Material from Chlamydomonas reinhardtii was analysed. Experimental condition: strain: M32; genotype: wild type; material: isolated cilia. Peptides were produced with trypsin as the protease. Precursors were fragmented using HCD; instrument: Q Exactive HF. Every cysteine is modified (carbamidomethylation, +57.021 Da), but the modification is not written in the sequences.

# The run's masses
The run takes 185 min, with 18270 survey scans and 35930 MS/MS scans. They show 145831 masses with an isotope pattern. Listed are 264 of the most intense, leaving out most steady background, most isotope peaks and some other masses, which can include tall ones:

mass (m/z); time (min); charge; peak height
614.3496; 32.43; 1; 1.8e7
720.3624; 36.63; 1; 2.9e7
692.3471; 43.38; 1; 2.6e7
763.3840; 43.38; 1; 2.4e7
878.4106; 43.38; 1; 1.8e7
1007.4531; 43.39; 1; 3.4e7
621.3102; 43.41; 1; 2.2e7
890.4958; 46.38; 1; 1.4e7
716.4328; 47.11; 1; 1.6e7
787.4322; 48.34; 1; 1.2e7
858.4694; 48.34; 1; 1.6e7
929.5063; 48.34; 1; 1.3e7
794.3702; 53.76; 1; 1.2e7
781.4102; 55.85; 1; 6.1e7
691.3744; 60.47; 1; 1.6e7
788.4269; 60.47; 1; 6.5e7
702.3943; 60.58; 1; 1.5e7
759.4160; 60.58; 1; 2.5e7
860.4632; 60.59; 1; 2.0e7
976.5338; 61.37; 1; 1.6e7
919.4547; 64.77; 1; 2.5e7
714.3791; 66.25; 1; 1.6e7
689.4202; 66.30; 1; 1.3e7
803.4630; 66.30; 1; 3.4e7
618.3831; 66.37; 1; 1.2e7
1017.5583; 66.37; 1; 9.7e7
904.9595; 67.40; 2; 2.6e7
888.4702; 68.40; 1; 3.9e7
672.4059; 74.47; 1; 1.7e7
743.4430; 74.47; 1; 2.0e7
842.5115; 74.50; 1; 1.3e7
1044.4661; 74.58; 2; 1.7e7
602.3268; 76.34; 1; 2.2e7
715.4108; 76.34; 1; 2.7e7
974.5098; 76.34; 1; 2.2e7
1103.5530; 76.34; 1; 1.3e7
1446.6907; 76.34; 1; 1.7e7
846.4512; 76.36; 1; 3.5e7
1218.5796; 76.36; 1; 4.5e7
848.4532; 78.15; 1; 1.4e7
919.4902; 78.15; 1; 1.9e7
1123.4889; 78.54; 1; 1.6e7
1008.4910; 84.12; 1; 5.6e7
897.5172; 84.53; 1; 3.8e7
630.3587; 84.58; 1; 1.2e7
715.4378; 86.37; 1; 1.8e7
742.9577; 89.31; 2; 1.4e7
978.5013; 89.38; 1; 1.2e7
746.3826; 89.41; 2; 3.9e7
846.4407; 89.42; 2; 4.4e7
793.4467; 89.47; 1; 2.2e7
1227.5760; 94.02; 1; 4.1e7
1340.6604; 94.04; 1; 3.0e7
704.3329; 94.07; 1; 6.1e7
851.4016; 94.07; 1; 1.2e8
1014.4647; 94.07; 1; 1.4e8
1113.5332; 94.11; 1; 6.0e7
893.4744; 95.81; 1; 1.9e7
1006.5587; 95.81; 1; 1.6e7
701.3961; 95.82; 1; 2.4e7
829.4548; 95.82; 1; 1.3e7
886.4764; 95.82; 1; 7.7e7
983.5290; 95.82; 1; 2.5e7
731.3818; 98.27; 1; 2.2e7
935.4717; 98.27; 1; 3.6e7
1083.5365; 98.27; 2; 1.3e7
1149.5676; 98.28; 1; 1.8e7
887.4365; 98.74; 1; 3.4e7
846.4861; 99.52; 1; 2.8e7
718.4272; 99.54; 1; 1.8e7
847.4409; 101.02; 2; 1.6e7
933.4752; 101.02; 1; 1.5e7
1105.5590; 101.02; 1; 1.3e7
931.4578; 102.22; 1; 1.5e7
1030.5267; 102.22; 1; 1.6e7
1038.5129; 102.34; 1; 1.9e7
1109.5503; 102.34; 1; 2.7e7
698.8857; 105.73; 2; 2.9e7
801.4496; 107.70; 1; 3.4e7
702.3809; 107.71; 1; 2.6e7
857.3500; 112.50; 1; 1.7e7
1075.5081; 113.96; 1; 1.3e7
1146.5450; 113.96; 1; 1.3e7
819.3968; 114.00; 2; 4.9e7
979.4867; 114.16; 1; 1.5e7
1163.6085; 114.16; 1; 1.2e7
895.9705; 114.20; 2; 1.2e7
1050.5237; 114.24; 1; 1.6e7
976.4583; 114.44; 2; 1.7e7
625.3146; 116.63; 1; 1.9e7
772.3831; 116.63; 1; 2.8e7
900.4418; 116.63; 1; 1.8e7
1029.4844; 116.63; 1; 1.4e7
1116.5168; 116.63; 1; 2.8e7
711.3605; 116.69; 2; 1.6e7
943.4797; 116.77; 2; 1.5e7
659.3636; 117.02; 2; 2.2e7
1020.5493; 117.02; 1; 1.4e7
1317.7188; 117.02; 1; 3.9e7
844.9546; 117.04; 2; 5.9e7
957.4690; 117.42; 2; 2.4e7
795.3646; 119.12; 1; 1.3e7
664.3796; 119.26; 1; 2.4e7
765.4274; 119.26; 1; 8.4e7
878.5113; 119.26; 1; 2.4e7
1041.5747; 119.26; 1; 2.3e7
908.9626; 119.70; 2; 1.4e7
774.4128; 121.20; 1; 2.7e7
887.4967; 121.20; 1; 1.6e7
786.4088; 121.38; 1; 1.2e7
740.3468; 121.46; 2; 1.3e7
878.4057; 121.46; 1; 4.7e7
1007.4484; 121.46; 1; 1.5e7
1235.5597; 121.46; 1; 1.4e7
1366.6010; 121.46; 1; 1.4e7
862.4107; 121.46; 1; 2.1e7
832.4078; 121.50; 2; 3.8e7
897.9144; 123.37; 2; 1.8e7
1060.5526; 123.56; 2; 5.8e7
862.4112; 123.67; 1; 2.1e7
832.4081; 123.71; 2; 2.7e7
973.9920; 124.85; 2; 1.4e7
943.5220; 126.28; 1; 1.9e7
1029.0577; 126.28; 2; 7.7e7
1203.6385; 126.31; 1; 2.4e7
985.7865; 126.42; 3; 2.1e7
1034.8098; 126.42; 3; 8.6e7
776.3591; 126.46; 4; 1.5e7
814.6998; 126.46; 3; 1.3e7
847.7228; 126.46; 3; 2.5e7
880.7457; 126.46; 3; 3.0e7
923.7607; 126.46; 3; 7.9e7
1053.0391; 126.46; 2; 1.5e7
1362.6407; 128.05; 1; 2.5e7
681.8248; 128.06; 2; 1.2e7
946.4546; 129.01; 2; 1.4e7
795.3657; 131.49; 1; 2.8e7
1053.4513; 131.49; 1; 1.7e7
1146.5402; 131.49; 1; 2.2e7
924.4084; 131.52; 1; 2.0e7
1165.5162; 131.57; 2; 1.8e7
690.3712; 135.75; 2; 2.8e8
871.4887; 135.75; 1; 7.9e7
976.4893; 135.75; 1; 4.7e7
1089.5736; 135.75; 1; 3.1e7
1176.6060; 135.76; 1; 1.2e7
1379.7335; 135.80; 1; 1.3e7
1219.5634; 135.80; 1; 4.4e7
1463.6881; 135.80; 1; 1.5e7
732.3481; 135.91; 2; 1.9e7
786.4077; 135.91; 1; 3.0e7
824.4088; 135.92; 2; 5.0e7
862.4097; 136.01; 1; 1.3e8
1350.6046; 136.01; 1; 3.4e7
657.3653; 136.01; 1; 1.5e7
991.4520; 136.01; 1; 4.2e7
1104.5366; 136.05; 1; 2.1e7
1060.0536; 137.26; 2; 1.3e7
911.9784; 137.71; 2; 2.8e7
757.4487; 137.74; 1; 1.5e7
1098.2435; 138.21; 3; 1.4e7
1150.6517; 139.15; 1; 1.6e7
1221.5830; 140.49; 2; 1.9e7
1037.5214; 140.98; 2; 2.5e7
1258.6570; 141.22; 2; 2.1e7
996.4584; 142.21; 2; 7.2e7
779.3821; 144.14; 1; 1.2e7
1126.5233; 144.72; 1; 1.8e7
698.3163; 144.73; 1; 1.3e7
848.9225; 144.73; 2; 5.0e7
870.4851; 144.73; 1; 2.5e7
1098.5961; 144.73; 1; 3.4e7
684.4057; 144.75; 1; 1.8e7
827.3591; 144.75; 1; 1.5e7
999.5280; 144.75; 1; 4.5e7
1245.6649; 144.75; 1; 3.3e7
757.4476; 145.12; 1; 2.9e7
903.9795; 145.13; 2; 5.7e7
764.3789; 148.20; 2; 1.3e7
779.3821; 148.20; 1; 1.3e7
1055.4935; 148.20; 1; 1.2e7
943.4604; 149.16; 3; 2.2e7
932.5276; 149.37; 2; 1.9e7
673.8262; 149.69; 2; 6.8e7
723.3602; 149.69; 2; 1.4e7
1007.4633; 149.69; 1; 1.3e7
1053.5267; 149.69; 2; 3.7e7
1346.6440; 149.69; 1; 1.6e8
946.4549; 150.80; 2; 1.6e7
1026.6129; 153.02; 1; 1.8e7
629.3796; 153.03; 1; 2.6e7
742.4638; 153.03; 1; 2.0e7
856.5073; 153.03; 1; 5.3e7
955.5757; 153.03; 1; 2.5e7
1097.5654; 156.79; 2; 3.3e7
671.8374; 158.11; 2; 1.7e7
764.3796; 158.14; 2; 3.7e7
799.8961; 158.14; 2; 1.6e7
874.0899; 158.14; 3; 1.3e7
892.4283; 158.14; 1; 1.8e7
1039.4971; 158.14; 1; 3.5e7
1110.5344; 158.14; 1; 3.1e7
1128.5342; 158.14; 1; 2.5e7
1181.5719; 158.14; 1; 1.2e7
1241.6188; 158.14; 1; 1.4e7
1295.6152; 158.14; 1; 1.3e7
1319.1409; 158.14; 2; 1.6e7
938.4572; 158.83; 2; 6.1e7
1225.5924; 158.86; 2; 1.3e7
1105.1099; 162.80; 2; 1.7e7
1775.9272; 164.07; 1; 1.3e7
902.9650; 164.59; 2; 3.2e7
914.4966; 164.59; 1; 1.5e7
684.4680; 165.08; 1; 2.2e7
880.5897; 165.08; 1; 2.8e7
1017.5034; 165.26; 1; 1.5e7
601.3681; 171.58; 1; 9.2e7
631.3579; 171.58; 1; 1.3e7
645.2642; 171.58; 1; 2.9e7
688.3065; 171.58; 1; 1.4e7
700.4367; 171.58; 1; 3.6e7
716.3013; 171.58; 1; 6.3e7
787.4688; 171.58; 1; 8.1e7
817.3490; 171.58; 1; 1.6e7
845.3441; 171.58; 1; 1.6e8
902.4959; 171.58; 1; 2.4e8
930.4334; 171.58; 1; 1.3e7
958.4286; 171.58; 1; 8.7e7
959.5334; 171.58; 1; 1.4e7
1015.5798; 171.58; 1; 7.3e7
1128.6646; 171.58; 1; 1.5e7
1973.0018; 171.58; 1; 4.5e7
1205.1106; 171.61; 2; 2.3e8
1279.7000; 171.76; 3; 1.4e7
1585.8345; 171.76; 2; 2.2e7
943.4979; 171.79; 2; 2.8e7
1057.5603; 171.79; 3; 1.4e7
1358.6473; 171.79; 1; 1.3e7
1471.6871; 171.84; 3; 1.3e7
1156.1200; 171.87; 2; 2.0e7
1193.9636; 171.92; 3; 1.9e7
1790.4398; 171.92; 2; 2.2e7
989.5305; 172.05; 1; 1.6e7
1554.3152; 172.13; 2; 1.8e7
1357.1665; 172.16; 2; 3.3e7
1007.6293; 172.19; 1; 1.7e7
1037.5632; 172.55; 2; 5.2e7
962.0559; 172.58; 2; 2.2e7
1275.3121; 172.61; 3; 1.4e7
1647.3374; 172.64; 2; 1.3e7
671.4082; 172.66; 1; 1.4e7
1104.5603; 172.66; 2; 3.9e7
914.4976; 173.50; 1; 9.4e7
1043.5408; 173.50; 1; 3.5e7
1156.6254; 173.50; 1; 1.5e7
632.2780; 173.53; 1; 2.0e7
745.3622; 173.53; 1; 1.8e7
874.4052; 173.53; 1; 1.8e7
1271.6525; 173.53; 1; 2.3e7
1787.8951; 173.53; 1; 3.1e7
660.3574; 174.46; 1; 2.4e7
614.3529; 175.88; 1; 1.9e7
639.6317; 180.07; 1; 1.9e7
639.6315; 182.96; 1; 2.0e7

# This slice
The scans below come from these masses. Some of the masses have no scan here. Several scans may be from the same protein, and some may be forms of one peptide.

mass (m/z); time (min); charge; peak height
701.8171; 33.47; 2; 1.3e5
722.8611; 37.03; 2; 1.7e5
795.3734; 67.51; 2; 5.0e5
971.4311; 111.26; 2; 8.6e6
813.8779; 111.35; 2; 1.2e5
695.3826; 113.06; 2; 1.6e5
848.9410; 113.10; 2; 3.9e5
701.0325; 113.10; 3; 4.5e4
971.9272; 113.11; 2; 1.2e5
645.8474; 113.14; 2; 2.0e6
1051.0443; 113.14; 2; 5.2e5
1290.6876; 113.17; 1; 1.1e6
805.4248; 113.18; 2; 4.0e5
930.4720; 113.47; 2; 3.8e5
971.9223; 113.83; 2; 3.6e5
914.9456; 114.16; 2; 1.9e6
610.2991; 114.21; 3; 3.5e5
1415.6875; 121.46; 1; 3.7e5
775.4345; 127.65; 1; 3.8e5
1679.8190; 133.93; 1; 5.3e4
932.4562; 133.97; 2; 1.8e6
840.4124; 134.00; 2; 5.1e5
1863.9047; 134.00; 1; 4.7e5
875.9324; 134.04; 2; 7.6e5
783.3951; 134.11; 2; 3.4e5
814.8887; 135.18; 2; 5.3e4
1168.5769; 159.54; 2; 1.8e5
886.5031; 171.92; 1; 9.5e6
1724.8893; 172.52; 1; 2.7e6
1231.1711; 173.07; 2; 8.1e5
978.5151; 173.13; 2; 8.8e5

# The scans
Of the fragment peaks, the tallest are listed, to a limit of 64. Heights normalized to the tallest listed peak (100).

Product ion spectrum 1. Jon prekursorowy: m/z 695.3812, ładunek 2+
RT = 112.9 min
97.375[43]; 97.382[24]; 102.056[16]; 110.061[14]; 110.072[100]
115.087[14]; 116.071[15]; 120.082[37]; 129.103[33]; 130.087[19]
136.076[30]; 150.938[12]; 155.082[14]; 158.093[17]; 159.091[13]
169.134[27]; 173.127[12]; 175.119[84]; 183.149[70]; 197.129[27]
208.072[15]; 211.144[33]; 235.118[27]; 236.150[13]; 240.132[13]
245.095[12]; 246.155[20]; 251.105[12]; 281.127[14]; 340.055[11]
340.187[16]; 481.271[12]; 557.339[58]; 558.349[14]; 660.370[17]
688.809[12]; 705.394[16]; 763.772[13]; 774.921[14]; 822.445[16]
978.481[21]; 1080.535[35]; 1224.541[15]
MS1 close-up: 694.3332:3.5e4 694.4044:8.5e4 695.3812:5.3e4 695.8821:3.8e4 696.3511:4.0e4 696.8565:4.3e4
Peptide: VPIEEQHPITAR
Estimated confidence: high, 99%
Next best: n/a
Assignments:
102.06,Imm-E
110.07,Imm-H
158.09,y1-NH3
169.13,a2
175.12,y1
197.13,b2
246.16,y2
340.19,internal PIE
557.34,y5
822.45,y7
1080.54,y9

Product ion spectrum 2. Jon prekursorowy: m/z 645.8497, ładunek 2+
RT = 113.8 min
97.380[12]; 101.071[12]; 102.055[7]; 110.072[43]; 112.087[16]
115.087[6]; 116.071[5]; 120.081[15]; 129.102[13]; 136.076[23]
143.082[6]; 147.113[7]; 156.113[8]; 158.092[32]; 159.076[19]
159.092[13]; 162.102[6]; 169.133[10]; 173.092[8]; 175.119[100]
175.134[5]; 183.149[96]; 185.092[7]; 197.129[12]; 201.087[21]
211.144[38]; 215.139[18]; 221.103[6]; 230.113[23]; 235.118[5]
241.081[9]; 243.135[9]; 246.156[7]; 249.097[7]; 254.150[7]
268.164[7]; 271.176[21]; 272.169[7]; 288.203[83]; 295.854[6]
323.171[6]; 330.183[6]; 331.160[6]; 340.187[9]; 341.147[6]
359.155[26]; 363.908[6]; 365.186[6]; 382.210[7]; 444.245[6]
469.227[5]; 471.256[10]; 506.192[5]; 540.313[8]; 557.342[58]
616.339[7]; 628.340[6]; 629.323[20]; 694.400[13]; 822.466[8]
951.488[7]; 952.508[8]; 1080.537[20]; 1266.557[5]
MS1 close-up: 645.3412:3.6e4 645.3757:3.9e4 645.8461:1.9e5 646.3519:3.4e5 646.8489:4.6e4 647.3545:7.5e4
Relative to scan 1, this peptide measures about 99.06 Da lighter. Recurring here: that scan's y1, y2, y5 and y9.
Peptide: PIEEQHPITAR
Estimated confidence: high, 99%
Next best: n/a
Assignments:
101.07,Imm-Q
102.06,Imm-E
110.07,Imm-H
112.09,Imm-R-NH3
158.09,y1-NH3
173.09,internal TA
175.12,y1
183.15,a2
197.13,internal IT-H2O
211.14,b2
215.14,internal IT
235.12,internal HP
243.14,internal IE
246.16,y2
340.19,b3
469.23,b4
540.31,y5-NH3
557.34,y5
694.40,y6
822.47,y7
951.49,y8
1080.54,y9

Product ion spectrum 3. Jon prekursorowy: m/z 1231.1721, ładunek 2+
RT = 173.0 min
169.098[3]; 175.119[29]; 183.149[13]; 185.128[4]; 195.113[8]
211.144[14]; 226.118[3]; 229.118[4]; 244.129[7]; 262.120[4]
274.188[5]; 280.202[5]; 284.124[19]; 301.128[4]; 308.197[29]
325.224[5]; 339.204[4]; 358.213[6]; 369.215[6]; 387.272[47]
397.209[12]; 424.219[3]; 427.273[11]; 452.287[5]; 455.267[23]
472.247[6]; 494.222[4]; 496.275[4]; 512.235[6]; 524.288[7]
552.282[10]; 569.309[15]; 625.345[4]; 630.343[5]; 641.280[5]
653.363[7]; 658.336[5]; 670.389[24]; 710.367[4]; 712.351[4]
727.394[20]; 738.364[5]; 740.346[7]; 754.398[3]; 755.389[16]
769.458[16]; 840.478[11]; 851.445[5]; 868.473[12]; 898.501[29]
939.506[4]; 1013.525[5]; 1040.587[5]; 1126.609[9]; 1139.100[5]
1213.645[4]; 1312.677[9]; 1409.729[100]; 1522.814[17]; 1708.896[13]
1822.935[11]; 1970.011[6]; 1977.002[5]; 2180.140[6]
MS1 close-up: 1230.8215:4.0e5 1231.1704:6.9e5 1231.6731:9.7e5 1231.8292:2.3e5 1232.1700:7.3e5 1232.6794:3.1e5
Peptide: ALPPLFNWLPGELDEVPADIVR
Estimated confidence: high, 99%
Next best: n/a
Assignments:
169.10,internal PA
175.12,y1
183.15,internal LP-CO
185.13,b2
195.11,internal PP
211.14,internal LP
229.12,internal LD
262.12,internal FN
274.19,y2
284.12,internal PGE
301.13,internal NW
308.20,internal LPP
358.21,internal PLF
387.27,y3
397.21,internal LPGE
455.27,internal PPLF
496.28,internal PADIV
512.24,internal PGELD
569.31,internal PPLFN
641.28,internal PGELDE
653.36,y6-NH3
658.34,internal PLFNW
670.39,y6
755.39,internal PPLFNW
769.46,y7
898.50,y8
939.51,b8
1013.53,y9
1126.61,y10
1139.10,y20++
1312.68,y12
1409.73,y13
1522.81,y14
1708.90,y15
1822.94,y16
1970.01,y17
2180.14,y19

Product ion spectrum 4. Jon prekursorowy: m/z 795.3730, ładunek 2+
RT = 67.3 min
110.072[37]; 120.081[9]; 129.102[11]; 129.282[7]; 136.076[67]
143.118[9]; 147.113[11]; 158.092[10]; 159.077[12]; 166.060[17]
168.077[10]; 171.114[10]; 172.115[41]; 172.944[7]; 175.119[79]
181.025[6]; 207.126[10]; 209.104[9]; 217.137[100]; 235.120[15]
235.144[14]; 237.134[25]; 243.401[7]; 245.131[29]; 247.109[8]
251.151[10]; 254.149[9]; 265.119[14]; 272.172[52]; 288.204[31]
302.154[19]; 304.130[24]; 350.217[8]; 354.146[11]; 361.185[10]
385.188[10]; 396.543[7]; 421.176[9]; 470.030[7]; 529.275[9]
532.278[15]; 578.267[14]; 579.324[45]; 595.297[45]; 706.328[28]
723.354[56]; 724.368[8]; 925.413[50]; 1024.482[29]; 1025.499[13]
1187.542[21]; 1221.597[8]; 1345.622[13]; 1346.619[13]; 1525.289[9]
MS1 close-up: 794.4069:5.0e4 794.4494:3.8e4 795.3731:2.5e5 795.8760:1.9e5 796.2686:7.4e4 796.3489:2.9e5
Peptide: MLGTYVSDQPHADR
Estimated confidence: high, 99%
Next best: n/a
Assignments:
110.07,Imm-H
136.08,Imm-Y
143.12,internal LG-CO
158.09,y1-NH3
159.08,internal GT
171.11,internal LG
175.12,y1
207.13,internal PH-CO
209.10,internal HA
217.14,a2
235.12,internal PH
245.13,b2
247.11,internal TY-H2O
265.12,internal TY
302.15,b3
361.19,y3
385.19,b4-H2O
578.27,y5-NH3
595.30,y5
706.33,y6-NH3
723.35,y6
925.41,y8
1024.48,y9
1187.54,y10
1345.62,y12
1346.62,y12 iso1

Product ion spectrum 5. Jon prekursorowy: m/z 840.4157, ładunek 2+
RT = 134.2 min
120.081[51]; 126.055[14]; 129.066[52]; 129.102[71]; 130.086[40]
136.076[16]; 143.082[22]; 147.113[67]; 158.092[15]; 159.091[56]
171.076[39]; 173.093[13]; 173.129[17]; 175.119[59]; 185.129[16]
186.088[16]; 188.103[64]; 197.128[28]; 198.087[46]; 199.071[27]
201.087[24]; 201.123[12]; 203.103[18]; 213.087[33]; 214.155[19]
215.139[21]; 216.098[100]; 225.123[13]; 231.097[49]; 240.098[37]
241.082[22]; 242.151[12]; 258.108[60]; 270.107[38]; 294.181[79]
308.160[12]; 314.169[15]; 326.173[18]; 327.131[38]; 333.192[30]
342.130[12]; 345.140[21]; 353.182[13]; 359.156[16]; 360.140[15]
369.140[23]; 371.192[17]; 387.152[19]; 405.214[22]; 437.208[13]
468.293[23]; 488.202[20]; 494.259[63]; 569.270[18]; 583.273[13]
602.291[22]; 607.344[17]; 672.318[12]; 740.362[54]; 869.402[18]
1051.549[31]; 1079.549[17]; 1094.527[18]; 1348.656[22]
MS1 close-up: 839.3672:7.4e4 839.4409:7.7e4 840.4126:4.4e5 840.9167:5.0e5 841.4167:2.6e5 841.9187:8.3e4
Peptide: NTEQLTEEQIAEFK
Estimated confidence: high, 99%
Next best: n/a
Assignments:
120.08,Imm-F
129.10,y1-H2O
130.09,y1-NH3
147.11,y1
188.10,a2
198.09,b2-H2O
199.07,b2-NH3
216.10,b2
294.18,y2
314.17,internal IAE
327.13,b3-H2O
342.13,internal TEE-H2O
345.14,b3
353.18,internal EQL-H2O
359.16,internal TEQ
360.14,internal TEE
369.14,internal EEQ-H2O
371.19,internal EQL
387.15,internal EEQ
405.21,y3-H2O
488.20,internal TEEQ
494.26,y4
607.34,y5
1094.53,y9

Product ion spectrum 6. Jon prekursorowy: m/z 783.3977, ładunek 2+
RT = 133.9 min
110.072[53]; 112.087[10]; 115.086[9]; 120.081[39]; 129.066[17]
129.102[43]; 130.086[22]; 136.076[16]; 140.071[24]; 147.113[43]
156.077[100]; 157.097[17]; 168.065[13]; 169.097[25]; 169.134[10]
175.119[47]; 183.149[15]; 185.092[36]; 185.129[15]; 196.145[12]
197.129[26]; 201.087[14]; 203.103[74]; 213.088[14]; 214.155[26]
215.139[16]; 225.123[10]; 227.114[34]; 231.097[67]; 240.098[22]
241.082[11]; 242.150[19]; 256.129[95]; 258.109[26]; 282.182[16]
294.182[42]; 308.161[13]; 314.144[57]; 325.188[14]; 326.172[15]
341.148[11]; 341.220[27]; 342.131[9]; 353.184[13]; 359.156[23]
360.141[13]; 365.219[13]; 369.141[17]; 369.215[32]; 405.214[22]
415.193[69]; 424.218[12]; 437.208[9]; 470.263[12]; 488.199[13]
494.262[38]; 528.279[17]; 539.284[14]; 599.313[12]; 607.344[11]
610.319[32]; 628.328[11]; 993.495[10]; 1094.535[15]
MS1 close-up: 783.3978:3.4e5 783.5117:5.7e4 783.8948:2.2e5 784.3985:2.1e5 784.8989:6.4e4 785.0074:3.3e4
Against scan 5, the neutral mass is about 114.04 Da lighter. The peaks in common include scan 5's y1, y2, y4, y5 and y9. Shifted by that mass: that scan's b3 to 231.10 (b2 here).
Peptide: TEQLTEEQIAEFK
Estimated confidence: high, 99%
Next best: n/a
Assignments:
120.08,Imm-F
129.10,y1-H2O
130.09,y1-NH3
147.11,y1
203.10,a2
213.09,b2-H2O
231.10,b2
294.18,y2
341.15,b3-H2O
342.13,b3-NH3
359.16,b3
360.14,internal TEE
405.21,y3-H2O
424.22,y7-NH3++
488.20,internal TEEQ
494.26,y4
607.34,y5
993.50,y8
1094.54,y9

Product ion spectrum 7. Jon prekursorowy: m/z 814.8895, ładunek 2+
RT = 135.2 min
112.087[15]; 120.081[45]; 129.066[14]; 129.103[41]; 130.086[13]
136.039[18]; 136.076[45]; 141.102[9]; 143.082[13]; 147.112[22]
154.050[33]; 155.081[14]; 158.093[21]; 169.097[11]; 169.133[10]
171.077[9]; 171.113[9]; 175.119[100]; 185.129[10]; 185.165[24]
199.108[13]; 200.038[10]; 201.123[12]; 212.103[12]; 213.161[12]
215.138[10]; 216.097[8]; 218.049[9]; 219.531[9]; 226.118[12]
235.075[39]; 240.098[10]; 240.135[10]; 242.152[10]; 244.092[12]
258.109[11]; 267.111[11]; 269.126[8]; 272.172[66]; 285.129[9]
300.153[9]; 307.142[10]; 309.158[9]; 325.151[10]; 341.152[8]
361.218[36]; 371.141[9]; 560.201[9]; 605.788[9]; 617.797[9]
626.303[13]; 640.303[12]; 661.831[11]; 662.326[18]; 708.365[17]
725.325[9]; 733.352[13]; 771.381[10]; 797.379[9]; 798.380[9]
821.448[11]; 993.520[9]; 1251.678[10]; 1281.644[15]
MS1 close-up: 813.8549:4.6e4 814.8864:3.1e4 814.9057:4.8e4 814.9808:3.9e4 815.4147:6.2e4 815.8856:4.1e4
Peptide: not identified

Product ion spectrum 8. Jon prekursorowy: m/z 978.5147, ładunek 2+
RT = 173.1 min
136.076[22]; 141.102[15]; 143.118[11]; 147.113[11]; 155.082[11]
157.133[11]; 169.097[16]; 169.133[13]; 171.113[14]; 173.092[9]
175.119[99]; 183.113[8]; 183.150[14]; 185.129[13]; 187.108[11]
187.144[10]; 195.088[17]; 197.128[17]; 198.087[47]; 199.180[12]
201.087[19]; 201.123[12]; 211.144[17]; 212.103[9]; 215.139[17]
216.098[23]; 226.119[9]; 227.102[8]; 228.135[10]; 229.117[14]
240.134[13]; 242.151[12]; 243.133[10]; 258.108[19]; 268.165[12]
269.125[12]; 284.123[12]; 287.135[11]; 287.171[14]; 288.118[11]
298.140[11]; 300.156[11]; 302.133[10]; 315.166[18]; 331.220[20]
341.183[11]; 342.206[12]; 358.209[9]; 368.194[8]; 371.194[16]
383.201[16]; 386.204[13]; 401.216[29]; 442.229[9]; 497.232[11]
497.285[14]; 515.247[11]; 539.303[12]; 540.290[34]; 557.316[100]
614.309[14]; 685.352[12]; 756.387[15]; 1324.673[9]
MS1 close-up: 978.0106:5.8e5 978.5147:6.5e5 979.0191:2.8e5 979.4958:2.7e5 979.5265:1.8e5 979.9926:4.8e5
Peptide: GEKAEAVAEAEAALEGVRR
Estimated confidence: fairly high, 90%
Next best: n/a
Assignments:
175.12,y1
242.15,internal AVA
287.17,a3
298.14,b3-NH3
300.16,internal EAV
315.17,b3
331.22,y2
358.21,a4
368.19,b4-H2O
371.19,internal AEAV
386.20,b4
497.23,b5-H2O
515.25,b5
685.35,b7
756.39,b8

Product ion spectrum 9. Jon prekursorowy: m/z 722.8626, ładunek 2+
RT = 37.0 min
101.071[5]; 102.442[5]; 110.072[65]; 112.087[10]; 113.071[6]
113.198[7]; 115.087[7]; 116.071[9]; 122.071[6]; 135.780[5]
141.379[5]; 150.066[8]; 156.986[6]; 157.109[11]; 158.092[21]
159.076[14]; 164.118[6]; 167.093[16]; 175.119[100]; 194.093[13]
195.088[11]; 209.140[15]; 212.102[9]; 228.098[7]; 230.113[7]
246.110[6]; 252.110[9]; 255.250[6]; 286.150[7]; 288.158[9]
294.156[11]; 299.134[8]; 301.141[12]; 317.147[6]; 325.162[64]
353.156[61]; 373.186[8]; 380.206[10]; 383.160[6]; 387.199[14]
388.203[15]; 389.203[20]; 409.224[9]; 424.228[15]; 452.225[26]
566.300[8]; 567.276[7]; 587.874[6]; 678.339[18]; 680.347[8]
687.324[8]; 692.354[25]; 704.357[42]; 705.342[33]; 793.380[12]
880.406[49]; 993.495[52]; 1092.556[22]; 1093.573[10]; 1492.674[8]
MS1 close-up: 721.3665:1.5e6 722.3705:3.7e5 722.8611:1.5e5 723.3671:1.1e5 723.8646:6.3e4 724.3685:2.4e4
Peptide: TGGHVLSASSGTGASR
Estimated confidence: fairly high, 90%
Next best: n/a
Assignments:
110.07,Imm-H
112.09,Imm-R-NH3
157.11,y1-H2O
158.09,y1-NH3
159.08,b2
167.09,internal GH-CO
175.12,y1
195.09,internal GH
212.10,internal TGA-H2O
228.10,internal SAS-H2O
230.11,internal TGA
246.11,internal SAS
252.11,internal GGH
294.16,internal GHV
317.15,internal TGAS
325.16,a4
353.16,b4
373.19,y4-NH3
424.23,a5
452.23,b5
793.38,y9
880.41,y10
993.50,y11
1092.56,y12

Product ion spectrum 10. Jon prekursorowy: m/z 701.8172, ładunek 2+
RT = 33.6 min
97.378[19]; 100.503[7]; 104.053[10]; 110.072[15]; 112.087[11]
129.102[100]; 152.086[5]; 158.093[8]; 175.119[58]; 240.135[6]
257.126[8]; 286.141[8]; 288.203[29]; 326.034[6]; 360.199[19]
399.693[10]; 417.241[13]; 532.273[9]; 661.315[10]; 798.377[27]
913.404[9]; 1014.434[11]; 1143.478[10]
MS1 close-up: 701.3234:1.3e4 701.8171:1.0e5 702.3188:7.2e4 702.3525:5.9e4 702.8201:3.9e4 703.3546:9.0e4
Peptide: MKETDHEDELR
Estimated confidence: fairly high, 90%
Next best: KMETDHEDELR, very low, 10%
The order of two neighbouring residues is in doubt.
Assignments for the leading candidate:
104.05,Imm-M
110.07,Imm-H
112.09,Imm-R-NH3
158.09,y1-NH3
175.12,y1
288.20,y2
399.69,y6++
417.24,y3
532.27,y4
661.32,y5
798.38,y6
913.40,y7
1014.43,y8
1143.48,y9

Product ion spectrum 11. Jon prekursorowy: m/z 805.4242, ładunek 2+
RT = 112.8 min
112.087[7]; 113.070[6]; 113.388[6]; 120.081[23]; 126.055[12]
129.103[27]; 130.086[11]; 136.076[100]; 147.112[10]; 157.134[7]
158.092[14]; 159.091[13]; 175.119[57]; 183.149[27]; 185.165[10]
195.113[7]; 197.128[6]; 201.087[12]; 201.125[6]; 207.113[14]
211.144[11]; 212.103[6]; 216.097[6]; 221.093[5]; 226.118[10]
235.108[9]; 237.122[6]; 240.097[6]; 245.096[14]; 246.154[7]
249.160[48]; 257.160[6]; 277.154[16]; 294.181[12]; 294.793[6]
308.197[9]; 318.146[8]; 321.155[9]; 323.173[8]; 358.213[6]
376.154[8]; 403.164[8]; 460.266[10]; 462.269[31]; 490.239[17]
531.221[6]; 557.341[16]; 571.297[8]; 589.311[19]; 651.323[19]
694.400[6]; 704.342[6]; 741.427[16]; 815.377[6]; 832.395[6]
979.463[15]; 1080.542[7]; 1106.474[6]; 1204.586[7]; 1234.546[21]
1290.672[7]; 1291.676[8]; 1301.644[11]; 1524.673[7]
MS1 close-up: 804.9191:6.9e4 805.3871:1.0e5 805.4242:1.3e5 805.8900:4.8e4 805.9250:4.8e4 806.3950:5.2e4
Relative to scan 1, this peptide measures about 220.09 Da heavier. Shared peaks include that scan's y1, y2, y5 and y9.
Peptide: YGVPIEEQHPITAR
Estimated confidence: high, 99%
Next best: n/a
Assignments:
112.09,Imm-R-NH3
136.08,Imm-Y
158.09,y1-NH3
175.12,y1
221.09,b2
246.15,y2
557.34,y5
694.40,y6
1080.54,y9
1290.67,y11
1291.68,y11 iso1

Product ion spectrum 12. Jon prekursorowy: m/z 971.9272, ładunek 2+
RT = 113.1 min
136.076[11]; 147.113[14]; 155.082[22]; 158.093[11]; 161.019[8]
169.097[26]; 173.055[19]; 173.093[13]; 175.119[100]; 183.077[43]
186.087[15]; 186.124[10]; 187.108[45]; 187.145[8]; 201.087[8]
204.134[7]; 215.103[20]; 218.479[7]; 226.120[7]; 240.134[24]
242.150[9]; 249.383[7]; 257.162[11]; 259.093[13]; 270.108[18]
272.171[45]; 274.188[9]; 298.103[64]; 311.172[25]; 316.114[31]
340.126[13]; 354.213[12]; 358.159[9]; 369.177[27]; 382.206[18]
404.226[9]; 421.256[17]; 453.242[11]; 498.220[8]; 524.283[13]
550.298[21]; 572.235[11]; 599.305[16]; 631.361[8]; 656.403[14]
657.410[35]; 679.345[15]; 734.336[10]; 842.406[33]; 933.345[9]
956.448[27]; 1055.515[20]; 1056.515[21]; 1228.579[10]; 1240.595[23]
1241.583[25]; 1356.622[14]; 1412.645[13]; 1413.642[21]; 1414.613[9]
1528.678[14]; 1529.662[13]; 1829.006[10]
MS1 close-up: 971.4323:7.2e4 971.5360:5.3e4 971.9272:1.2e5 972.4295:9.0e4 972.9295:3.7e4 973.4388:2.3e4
Peptide: EADVDGDGQ[Deamidated]VNYEEFVR
Estimated confidence: medium, 80%
Next best: EADVDGDGQVNYEEFVR at M+1, very low, 15%
The 1 Da shift has two readings: isotope or deamidation.
Assignments for the leading candidate:
136.08,Imm-Y
158.09,y1-NH3
173.06,internal DG
173.09,a2
175.12,y1
183.08,b2-H2O
187.11,internal DV-CO
201.09,b2
215.10,internal DV
257.16,y2-NH3
259.09,internal EE
274.19,y2
298.10,b3-H2O
316.11,b3
404.23,y3-NH3
421.26,y3
550.30,y4
679.35,y5
842.41,y6
956.45,y7
1055.52,y8
1056.52,y8 iso1
1241.58,y10
1413.64,y12

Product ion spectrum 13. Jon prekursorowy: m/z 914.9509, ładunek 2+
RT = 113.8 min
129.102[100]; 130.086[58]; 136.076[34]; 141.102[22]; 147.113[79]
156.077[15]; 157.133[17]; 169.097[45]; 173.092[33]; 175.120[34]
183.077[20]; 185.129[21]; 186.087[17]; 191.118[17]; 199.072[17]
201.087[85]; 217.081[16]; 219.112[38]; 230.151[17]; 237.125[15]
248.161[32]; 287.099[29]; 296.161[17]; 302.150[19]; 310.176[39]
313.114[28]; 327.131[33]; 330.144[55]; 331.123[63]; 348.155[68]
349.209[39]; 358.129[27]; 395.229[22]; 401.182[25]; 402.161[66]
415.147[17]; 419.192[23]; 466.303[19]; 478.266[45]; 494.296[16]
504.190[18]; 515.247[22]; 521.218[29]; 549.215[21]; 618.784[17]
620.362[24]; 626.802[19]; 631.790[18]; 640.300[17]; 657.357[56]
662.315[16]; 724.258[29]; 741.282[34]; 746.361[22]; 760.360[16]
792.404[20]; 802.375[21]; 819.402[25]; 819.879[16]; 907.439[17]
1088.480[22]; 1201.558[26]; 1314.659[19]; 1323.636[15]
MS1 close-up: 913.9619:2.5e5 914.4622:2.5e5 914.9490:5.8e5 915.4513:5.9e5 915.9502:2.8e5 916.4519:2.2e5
Peptide: EAFALFDKDGDGTITTK
Estimated confidence: high, 99%
Next best: n/a
Assignments:
129.10,y1-H2O
130.09,y1-NH3
147.11,y1
173.09,a2
183.08,b2-H2O
201.09,b2
230.15,y2-H2O
248.16,y2
330.14,b3-H2O
331.12,internal GDGT
348.16,b3
349.21,y3
401.18,b4-H2O
419.19,b4
620.36,y6
792.40,y8
907.44,y9

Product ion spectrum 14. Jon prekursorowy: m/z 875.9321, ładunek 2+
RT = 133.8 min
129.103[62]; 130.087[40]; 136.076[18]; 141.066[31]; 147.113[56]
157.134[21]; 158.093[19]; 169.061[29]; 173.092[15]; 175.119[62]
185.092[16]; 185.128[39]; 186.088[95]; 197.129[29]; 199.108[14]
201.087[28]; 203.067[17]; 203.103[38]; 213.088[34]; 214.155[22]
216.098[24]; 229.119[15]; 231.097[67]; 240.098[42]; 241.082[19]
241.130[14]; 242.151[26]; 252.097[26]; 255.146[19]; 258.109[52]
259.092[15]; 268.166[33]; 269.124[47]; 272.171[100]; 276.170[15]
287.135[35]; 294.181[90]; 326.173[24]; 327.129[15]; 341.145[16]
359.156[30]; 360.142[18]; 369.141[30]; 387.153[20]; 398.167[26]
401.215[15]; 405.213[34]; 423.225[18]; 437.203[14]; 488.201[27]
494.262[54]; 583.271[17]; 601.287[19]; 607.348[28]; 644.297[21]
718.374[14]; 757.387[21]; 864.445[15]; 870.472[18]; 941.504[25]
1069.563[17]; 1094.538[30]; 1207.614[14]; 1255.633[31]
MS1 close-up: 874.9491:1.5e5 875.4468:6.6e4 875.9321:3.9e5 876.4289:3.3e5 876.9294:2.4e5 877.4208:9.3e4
Against scan 5, this peptide measures about 71.03 Da heavier. Recurring here: scan 5's y1, y2, y4, y5 and y9. Shifted by that mass: that scan's b2 to 287.14 (b3 here).
Peptide: ANTEQLTEEQIAEFK
Estimated confidence: high, 99%
Next best: n/a
Assignments:
129.10,y1-H2O
130.09,y1-NH3
147.11,y1
158.09,a2
169.06,b2-NH3
186.09,b2
269.12,b3-H2O
276.17,y2-H2O
287.14,b3
294.18,y2
341.15,internal TEQ-H2O
359.16,internal TEQ
360.14,internal TEE
369.14,internal EEQ-H2O
387.15,internal EEQ
398.17,b4-H2O
405.21,y3-H2O
423.23,y3
488.20,internal TEEQ
494.26,y4
607.35,y5
718.37,y6-NH3
864.45,y7
1094.54,y9
1207.61,y10

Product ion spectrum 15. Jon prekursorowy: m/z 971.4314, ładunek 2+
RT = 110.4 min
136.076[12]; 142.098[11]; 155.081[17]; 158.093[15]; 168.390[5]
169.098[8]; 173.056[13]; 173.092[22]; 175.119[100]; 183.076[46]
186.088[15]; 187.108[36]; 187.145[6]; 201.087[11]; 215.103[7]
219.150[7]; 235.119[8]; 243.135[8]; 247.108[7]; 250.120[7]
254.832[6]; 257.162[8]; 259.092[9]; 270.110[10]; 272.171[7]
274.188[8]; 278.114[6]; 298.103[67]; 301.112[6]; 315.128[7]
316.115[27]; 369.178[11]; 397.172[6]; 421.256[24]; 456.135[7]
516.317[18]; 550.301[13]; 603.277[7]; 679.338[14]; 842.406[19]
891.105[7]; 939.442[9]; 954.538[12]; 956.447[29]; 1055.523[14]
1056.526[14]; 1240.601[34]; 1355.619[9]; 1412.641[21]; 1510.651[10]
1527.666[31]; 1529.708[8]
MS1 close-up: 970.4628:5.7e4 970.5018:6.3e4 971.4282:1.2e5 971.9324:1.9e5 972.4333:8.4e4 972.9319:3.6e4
Peptide: EADVDGDGQVNYEEFVR
Estimated confidence: high, 99%
Next best: n/a
Assignments:
136.08,Imm-Y
158.09,y1-NH3
173.06,internal DG
173.09,a2
175.12,y1
183.08,b2-H2O
186.09,internal GQ
187.11,internal DV-CO
201.09,b2
215.10,internal DV
250.12,internal NY-CO
257.16,y2-NH3
259.09,internal EE
274.19,y2
278.11,internal NY
298.10,b3-H2O
301.11,internal DGQ
316.12,b3
397.17,b4-H2O
421.26,y3
550.30,y4
679.34,y5
842.41,y6
956.45,y7
1055.52,y8
1056.53,y8 iso1
1240.60,y10
1355.62,y11
1412.64,y12
1510.65,y13-NH3
1527.67,y13

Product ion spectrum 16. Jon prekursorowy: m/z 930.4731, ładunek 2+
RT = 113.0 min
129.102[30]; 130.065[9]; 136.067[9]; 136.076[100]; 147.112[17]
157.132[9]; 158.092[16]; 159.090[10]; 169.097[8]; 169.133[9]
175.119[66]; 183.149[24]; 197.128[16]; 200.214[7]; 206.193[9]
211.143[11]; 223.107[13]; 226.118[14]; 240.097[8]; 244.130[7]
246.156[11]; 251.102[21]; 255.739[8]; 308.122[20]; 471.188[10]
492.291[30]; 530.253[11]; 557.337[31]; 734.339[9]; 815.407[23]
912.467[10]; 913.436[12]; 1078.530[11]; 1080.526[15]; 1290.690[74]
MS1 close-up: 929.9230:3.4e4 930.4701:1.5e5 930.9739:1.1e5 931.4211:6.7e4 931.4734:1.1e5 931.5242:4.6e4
Against scan 11, this peptide measures about 250.10 Da heavier. The peaks in common include that scan's y1, y2, y5, y9 and y11. Shifted by that mass: that scan's b2 to 471.19 (b4 here).
Peptide: YSYGVPIEEQHPITAR
Estimated confidence: fairly high, 90%
Next best: n/a
Assignments:
136.08,Imm-Y
158.09,y1-NH3
169.13,internal VP-CO
175.12,y1
183.15,internal PI-CO
197.13,internal VP
211.14,internal PI
223.11,a2
246.16,y2
251.10,b2
308.12,internal SYG
471.19,b4
557.34,y5
1080.53,y9
1290.69,y11

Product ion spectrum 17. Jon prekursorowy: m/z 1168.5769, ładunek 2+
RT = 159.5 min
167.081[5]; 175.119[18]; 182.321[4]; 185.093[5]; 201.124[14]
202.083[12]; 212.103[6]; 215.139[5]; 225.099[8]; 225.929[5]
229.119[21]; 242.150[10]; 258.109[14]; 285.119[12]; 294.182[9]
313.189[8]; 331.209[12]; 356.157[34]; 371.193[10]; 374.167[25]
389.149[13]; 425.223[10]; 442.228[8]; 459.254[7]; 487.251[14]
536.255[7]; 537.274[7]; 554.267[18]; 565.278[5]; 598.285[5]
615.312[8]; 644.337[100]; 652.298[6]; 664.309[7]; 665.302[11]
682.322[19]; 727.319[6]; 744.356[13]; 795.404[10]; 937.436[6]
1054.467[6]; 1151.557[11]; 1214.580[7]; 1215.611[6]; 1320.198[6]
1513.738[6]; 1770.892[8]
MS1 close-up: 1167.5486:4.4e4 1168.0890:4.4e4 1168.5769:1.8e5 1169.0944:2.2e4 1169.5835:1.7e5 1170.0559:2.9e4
Peptide: DLAQHSGLDALAAALEDPSEGVR at M+1
Estimated confidence: fairly high, 90%
Next best: n/a
Assignments:
175.12,y1
201.12,a2
229.12,b2
313.19,internal LAQ
331.21,y3
371.19,internal DALA
565.28,b5
644.34,y6
652.30,b6
937.44,b9
1513.74,y15
1770.89,y18

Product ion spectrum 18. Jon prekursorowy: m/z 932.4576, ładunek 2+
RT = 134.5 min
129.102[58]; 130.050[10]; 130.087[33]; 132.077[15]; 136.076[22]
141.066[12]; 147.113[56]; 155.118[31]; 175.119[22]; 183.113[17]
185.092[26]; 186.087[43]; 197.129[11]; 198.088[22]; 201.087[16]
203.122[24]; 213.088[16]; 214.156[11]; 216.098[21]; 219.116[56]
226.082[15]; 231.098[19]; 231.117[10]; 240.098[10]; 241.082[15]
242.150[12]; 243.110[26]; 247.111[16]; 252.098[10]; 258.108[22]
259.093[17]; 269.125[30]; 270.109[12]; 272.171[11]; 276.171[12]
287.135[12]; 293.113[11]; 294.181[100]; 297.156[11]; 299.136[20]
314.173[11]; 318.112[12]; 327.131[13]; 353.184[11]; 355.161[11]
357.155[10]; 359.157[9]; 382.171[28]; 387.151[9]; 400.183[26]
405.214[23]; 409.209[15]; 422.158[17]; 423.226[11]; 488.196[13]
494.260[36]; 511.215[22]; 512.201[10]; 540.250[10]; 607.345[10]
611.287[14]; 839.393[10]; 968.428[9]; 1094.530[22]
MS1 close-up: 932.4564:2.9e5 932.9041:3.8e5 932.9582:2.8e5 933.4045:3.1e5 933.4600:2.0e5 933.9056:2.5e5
Compared with scan 14, this peptide measures about 113.05 Da heavier. The peaks in common include that scan's y1, y2, y3, y4, y5 and y9. Shifted by that mass: scan 14's b2 to 299.14 (b3 here), b3 to 400.18 (b4 here).
Peptide: [Acetyl]-AANTEQLTEEQIAEFK
Estimated confidence: high, 99%
Next best: n/a
Assignments:
129.10,y1-H2O
130.09,y1-NH3
147.11,y1
185.09,b2
269.13,internal ANT-H2O
276.17,y2-H2O
287.14,internal ANT
294.18,y2
299.14,b3
314.17,internal IAE
359.16,internal TEQ
382.17,b4-H2O
387.15,internal EEQ
400.18,b4
405.21,y3-H2O
423.23,y3
488.20,internal TEEQ
494.26,y4
511.22,b5-H2O
512.20,b5-NH3
607.35,y5
1094.53,y9
Looks chimeric with: M[Oxidation]VNQNMYEEVAMDFK (2+, m/z 932.90): b2 247.11, y3 409.21, y4 540.25, y5 611.29, y7 839.39

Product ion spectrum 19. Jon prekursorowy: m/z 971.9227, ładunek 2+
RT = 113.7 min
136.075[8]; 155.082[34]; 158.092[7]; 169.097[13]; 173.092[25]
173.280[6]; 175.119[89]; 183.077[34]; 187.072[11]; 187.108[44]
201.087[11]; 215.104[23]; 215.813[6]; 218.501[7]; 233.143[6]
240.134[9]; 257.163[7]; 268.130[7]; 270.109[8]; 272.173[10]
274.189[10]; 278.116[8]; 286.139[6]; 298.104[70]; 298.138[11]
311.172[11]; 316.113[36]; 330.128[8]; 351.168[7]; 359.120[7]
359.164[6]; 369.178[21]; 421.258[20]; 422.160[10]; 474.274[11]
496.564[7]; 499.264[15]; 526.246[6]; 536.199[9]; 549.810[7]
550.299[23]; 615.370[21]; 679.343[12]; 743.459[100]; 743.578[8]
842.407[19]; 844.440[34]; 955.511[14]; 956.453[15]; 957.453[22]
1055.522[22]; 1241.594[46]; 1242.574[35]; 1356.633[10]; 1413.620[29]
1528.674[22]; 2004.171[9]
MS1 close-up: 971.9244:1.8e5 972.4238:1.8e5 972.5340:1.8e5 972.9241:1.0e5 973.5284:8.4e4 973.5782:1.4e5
Relative to scan 15, the neutral mass is about 0.98 Da heavier. The peaks in common include scan 15's y1, y2, y3, y4, y5, y6, y7 and y8. Shifted by that mass: scan 15's y10 to 1241.59, y12 to 1413.62, y13 to 1528.67.
Peptide: EADVDGDGQ[Deamidated]VNYEEFVR
Estimated confidence: high, 98%
Next best: n/a
Assignments:
136.08,Imm-Y
158.09,y1-NH3
173.09,a2
175.12,y1
183.08,b2-H2O
187.07,internal AD
187.11,internal DV-CO
201.09,b2
215.10,internal DV
257.16,y2-NH3
274.19,y2
278.12,internal NY
286.14,internal ADV
298.10,b3-H2O
316.11,b3
330.13,internal DVD
359.12,internal GDGQ[Deamidated]
421.26,y3
422.16,internal YEE
536.20,internal NYEE
550.30,y4
679.34,y5
842.41,y6
956.45,y7
1055.52,y8
1241.59,y10
1356.63,y11
1413.62,y12
1528.67,y13

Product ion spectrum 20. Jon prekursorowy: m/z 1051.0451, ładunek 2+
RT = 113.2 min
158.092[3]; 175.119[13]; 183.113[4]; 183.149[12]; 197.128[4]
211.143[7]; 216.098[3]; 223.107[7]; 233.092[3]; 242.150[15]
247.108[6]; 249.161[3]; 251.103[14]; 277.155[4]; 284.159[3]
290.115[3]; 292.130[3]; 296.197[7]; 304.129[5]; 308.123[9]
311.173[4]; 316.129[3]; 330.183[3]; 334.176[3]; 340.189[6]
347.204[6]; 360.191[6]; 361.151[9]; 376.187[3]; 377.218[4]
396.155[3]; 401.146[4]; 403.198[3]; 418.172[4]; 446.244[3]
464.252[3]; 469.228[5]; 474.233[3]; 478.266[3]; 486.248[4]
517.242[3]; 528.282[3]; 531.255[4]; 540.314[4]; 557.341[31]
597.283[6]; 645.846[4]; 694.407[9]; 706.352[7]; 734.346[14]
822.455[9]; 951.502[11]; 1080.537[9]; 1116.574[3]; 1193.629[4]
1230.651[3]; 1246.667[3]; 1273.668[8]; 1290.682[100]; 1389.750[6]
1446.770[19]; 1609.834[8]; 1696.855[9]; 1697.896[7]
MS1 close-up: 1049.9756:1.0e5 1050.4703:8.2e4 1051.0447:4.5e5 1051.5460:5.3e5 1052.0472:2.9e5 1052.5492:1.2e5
Against scan 16, the neutral mass is about 241.14 Da heavier. Recurring here: that scan's y1, y5, y9 and y11.
Peptide: AGLYSYGVPIEEQHPITAR
Estimated confidence: high, 99%
Next best: n/a
Assignments:
158.09,y1-NH3
175.12,y1
183.15,internal PI-CO
197.13,internal VP
211.14,internal PI
223.11,internal YS-CO
233.09,internal YS-H2O
242.15,b3
249.16,internal LY-CO
251.10,internal YS
277.16,internal LY
290.12,internal SYG-H2O
308.12,internal SYG
334.18,internal GLY
340.19,internal PIE
347.20,y3
469.23,internal PIEE
474.23,b5-H2O
540.31,y5-NH3
557.34,y5
645.85,y11++
734.35,internal PIEEQH
822.46,y7
951.50,y8
1080.54,y9
1193.63,y10
1290.68,y11
1389.75,y12
1446.77,y13
1609.83,y14
1696.86,y15

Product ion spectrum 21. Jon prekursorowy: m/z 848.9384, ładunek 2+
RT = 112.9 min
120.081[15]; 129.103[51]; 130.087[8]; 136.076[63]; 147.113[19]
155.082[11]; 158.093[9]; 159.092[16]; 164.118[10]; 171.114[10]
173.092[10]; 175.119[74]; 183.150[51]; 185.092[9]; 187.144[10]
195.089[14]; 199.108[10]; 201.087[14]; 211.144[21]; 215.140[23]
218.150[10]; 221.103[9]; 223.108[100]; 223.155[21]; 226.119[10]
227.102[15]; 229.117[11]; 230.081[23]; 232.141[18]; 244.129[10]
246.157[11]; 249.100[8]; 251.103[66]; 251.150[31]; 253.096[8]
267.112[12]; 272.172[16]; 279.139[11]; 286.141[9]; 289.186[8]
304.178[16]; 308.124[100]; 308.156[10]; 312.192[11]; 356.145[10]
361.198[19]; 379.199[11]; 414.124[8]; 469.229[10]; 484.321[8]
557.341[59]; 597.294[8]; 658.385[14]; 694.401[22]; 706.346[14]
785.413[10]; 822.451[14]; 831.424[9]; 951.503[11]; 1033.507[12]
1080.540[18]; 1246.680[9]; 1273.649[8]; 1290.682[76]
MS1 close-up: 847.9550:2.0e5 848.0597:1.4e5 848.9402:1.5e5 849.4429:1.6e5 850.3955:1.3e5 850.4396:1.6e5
Against scan 11, this peptide measures about 87.03 Da heavier. Shared peaks include that scan's y1, y2, y5, y6, y9 and y11. Shifted by that mass: that scan's b2 to 308.12 (b3 here).
Peptide: SYGVPIEEQHPITAR
Estimated confidence: high, 99%
Next best: n/a
Assignments:
136.08,Imm-Y
155.08,internal TA-H2O
158.09,y1-NH3
173.09,internal TA
175.12,y1
183.15,internal PI-CO
187.14,internal IT-CO
211.14,internal PI
215.14,internal IT
223.11,a2
246.16,y2
251.10,b2
308.12,b3
312.19,internal PIT
469.23,internal PIEE
557.34,y5
694.40,y6
951.50,y8
1080.54,y9
1273.65,y11-NH3
1290.68,y11

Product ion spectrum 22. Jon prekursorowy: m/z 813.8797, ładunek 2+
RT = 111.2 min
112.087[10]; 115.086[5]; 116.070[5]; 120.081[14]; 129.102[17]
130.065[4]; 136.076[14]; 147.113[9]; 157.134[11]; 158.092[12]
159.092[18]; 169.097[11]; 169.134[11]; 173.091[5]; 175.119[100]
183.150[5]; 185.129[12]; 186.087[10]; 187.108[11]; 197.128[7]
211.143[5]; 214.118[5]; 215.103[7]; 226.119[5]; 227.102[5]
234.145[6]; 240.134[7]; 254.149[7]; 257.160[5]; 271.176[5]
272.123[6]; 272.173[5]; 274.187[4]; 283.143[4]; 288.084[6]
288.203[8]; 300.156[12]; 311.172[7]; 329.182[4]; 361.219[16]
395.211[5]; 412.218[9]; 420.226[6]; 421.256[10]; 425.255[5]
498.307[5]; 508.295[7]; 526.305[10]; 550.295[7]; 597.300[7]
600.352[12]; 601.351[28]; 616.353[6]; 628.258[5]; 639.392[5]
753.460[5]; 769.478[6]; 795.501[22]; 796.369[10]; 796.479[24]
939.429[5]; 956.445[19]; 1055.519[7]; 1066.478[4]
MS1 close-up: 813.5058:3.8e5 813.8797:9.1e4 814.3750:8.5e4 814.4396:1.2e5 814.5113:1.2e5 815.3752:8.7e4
Against scan 15, this peptide measures about 315.10 Da lighter. Shared peaks include scan 15's y1, y2, y3, y4, y7 and y8.
Peptide: VDGDGQVNYEEFVR
Estimated confidence: high, 99%
Next best: n/a
Assignments:
112.09,Imm-R-NH3
120.08,Imm-F
136.08,Imm-Y
158.09,y1-NH3
175.12,y1
187.11,a2
215.10,b2
257.16,y2-NH3
272.12,b3
274.19,y2
288.08,internal DGD
421.26,y3
550.30,y4
939.43,y7-NH3
956.45,y7
1055.52,y8

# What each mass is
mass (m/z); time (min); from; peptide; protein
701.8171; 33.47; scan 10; MKETDHEDELR; Calmodulin (P04352)
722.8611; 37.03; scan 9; TGGHVLSASSGTGASR; Protein kinase domain-containing protein (A0A2K3D2I5)
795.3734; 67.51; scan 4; MLGTYVSDQPHADR; Uncharacterized protein (A8J0T8)
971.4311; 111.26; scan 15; EADVDGDGQVNYEEFVR; Calmodulin (P04352)
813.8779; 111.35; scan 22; VDGDGQVNYEEFVR; Calmodulin (P04352)
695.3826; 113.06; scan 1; VPIEEQHPITAR; Uncharacterized protein (A8J0T8)
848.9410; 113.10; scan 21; SYGVPIEEQHPITAR; Uncharacterized protein (A8J0T8)
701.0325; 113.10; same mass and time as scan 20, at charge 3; AGLYSYGVPIEEQHPITAR; Uncharacterized protein (A8J0T8)
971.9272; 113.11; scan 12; EADVDGDGQ[Deamidated]VNYEEFVR (uncertain); Calmodulin (P04352)
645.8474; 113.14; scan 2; PIEEQHPITAR; Uncharacterized protein (A8J0T8)
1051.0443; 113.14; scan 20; AGLYSYGVPIEEQHPITAR; Uncharacterized protein (A8J0T8)
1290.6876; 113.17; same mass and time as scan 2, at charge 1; PIEEQHPITAR; Uncharacterized protein (A8J0T8)
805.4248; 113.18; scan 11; YGVPIEEQHPITAR; Uncharacterized protein (A8J0T8)
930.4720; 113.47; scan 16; YSYGVPIEEQHPITAR; Uncharacterized protein (A8J0T8)
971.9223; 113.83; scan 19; EADVDGDGQ[Deamidated]VNYEEFVR; Calmodulin (P04352)
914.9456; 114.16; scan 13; EAFALFDKDGDGTITTK; Calmodulin (P04352)
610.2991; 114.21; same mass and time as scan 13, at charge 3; EAFALFDKDGDGTITTK; Calmodulin (P04352)
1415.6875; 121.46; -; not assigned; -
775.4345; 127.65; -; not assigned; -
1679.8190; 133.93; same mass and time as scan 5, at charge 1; NTEQLTEEQIAEFK; Calmodulin (P04352)
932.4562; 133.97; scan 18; [Acetyl]-AANTEQLTEEQIAEFK; Calmodulin (P04352)
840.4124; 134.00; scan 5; NTEQLTEEQIAEFK; Calmodulin (P04352)
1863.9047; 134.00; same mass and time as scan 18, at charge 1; [Acetyl]-AANTEQLTEEQIAEFK; Calmodulin (P04352)
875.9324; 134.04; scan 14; ANTEQLTEEQIAEFK; Calmodulin (P04352)
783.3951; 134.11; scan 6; TEQLTEEQIAEFK; Calmodulin (P04352)
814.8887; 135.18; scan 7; not assigned; -
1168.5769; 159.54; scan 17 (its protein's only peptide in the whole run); DLAQHSGLDALAAALEDPSEGVR at M+1; RSP14 (rests on one peptide)
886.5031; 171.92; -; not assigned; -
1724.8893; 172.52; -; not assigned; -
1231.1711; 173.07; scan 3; ALPPLFNWLPGELDEVPADIVR; Protein kinase domain-containing protein (A0A2K3D2I5)
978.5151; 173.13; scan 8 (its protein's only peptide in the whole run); GEKAEAVAEAEAALEGVRR; Uncharacterized protein (A0A2K3DKA0) (rests on one peptide)

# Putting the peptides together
- Scans 1, 2, 4, 11, 16, 20 and 21: 7 peptides of Uncharacterized protein (CHLRE_02g144450v5, A8J0T8). These scans cover residues 91-109 and 136-149 of its 196 residues.
- Scans 3 and 9: 2 peptides of Protein kinase domain-containing protein (CHLRE_12g511850v5, A0A2K3D2I5). These scans cover residues 144-159 and 462-483 of its 492 residues.
- Scans 5, 6, 10, 12, 13, 14, 15, 18, 19 and 22: 8 peptides of Calmodulin (P04352). These scans cover residues 2-34, 80-90 and 131-147 of its 163 residues.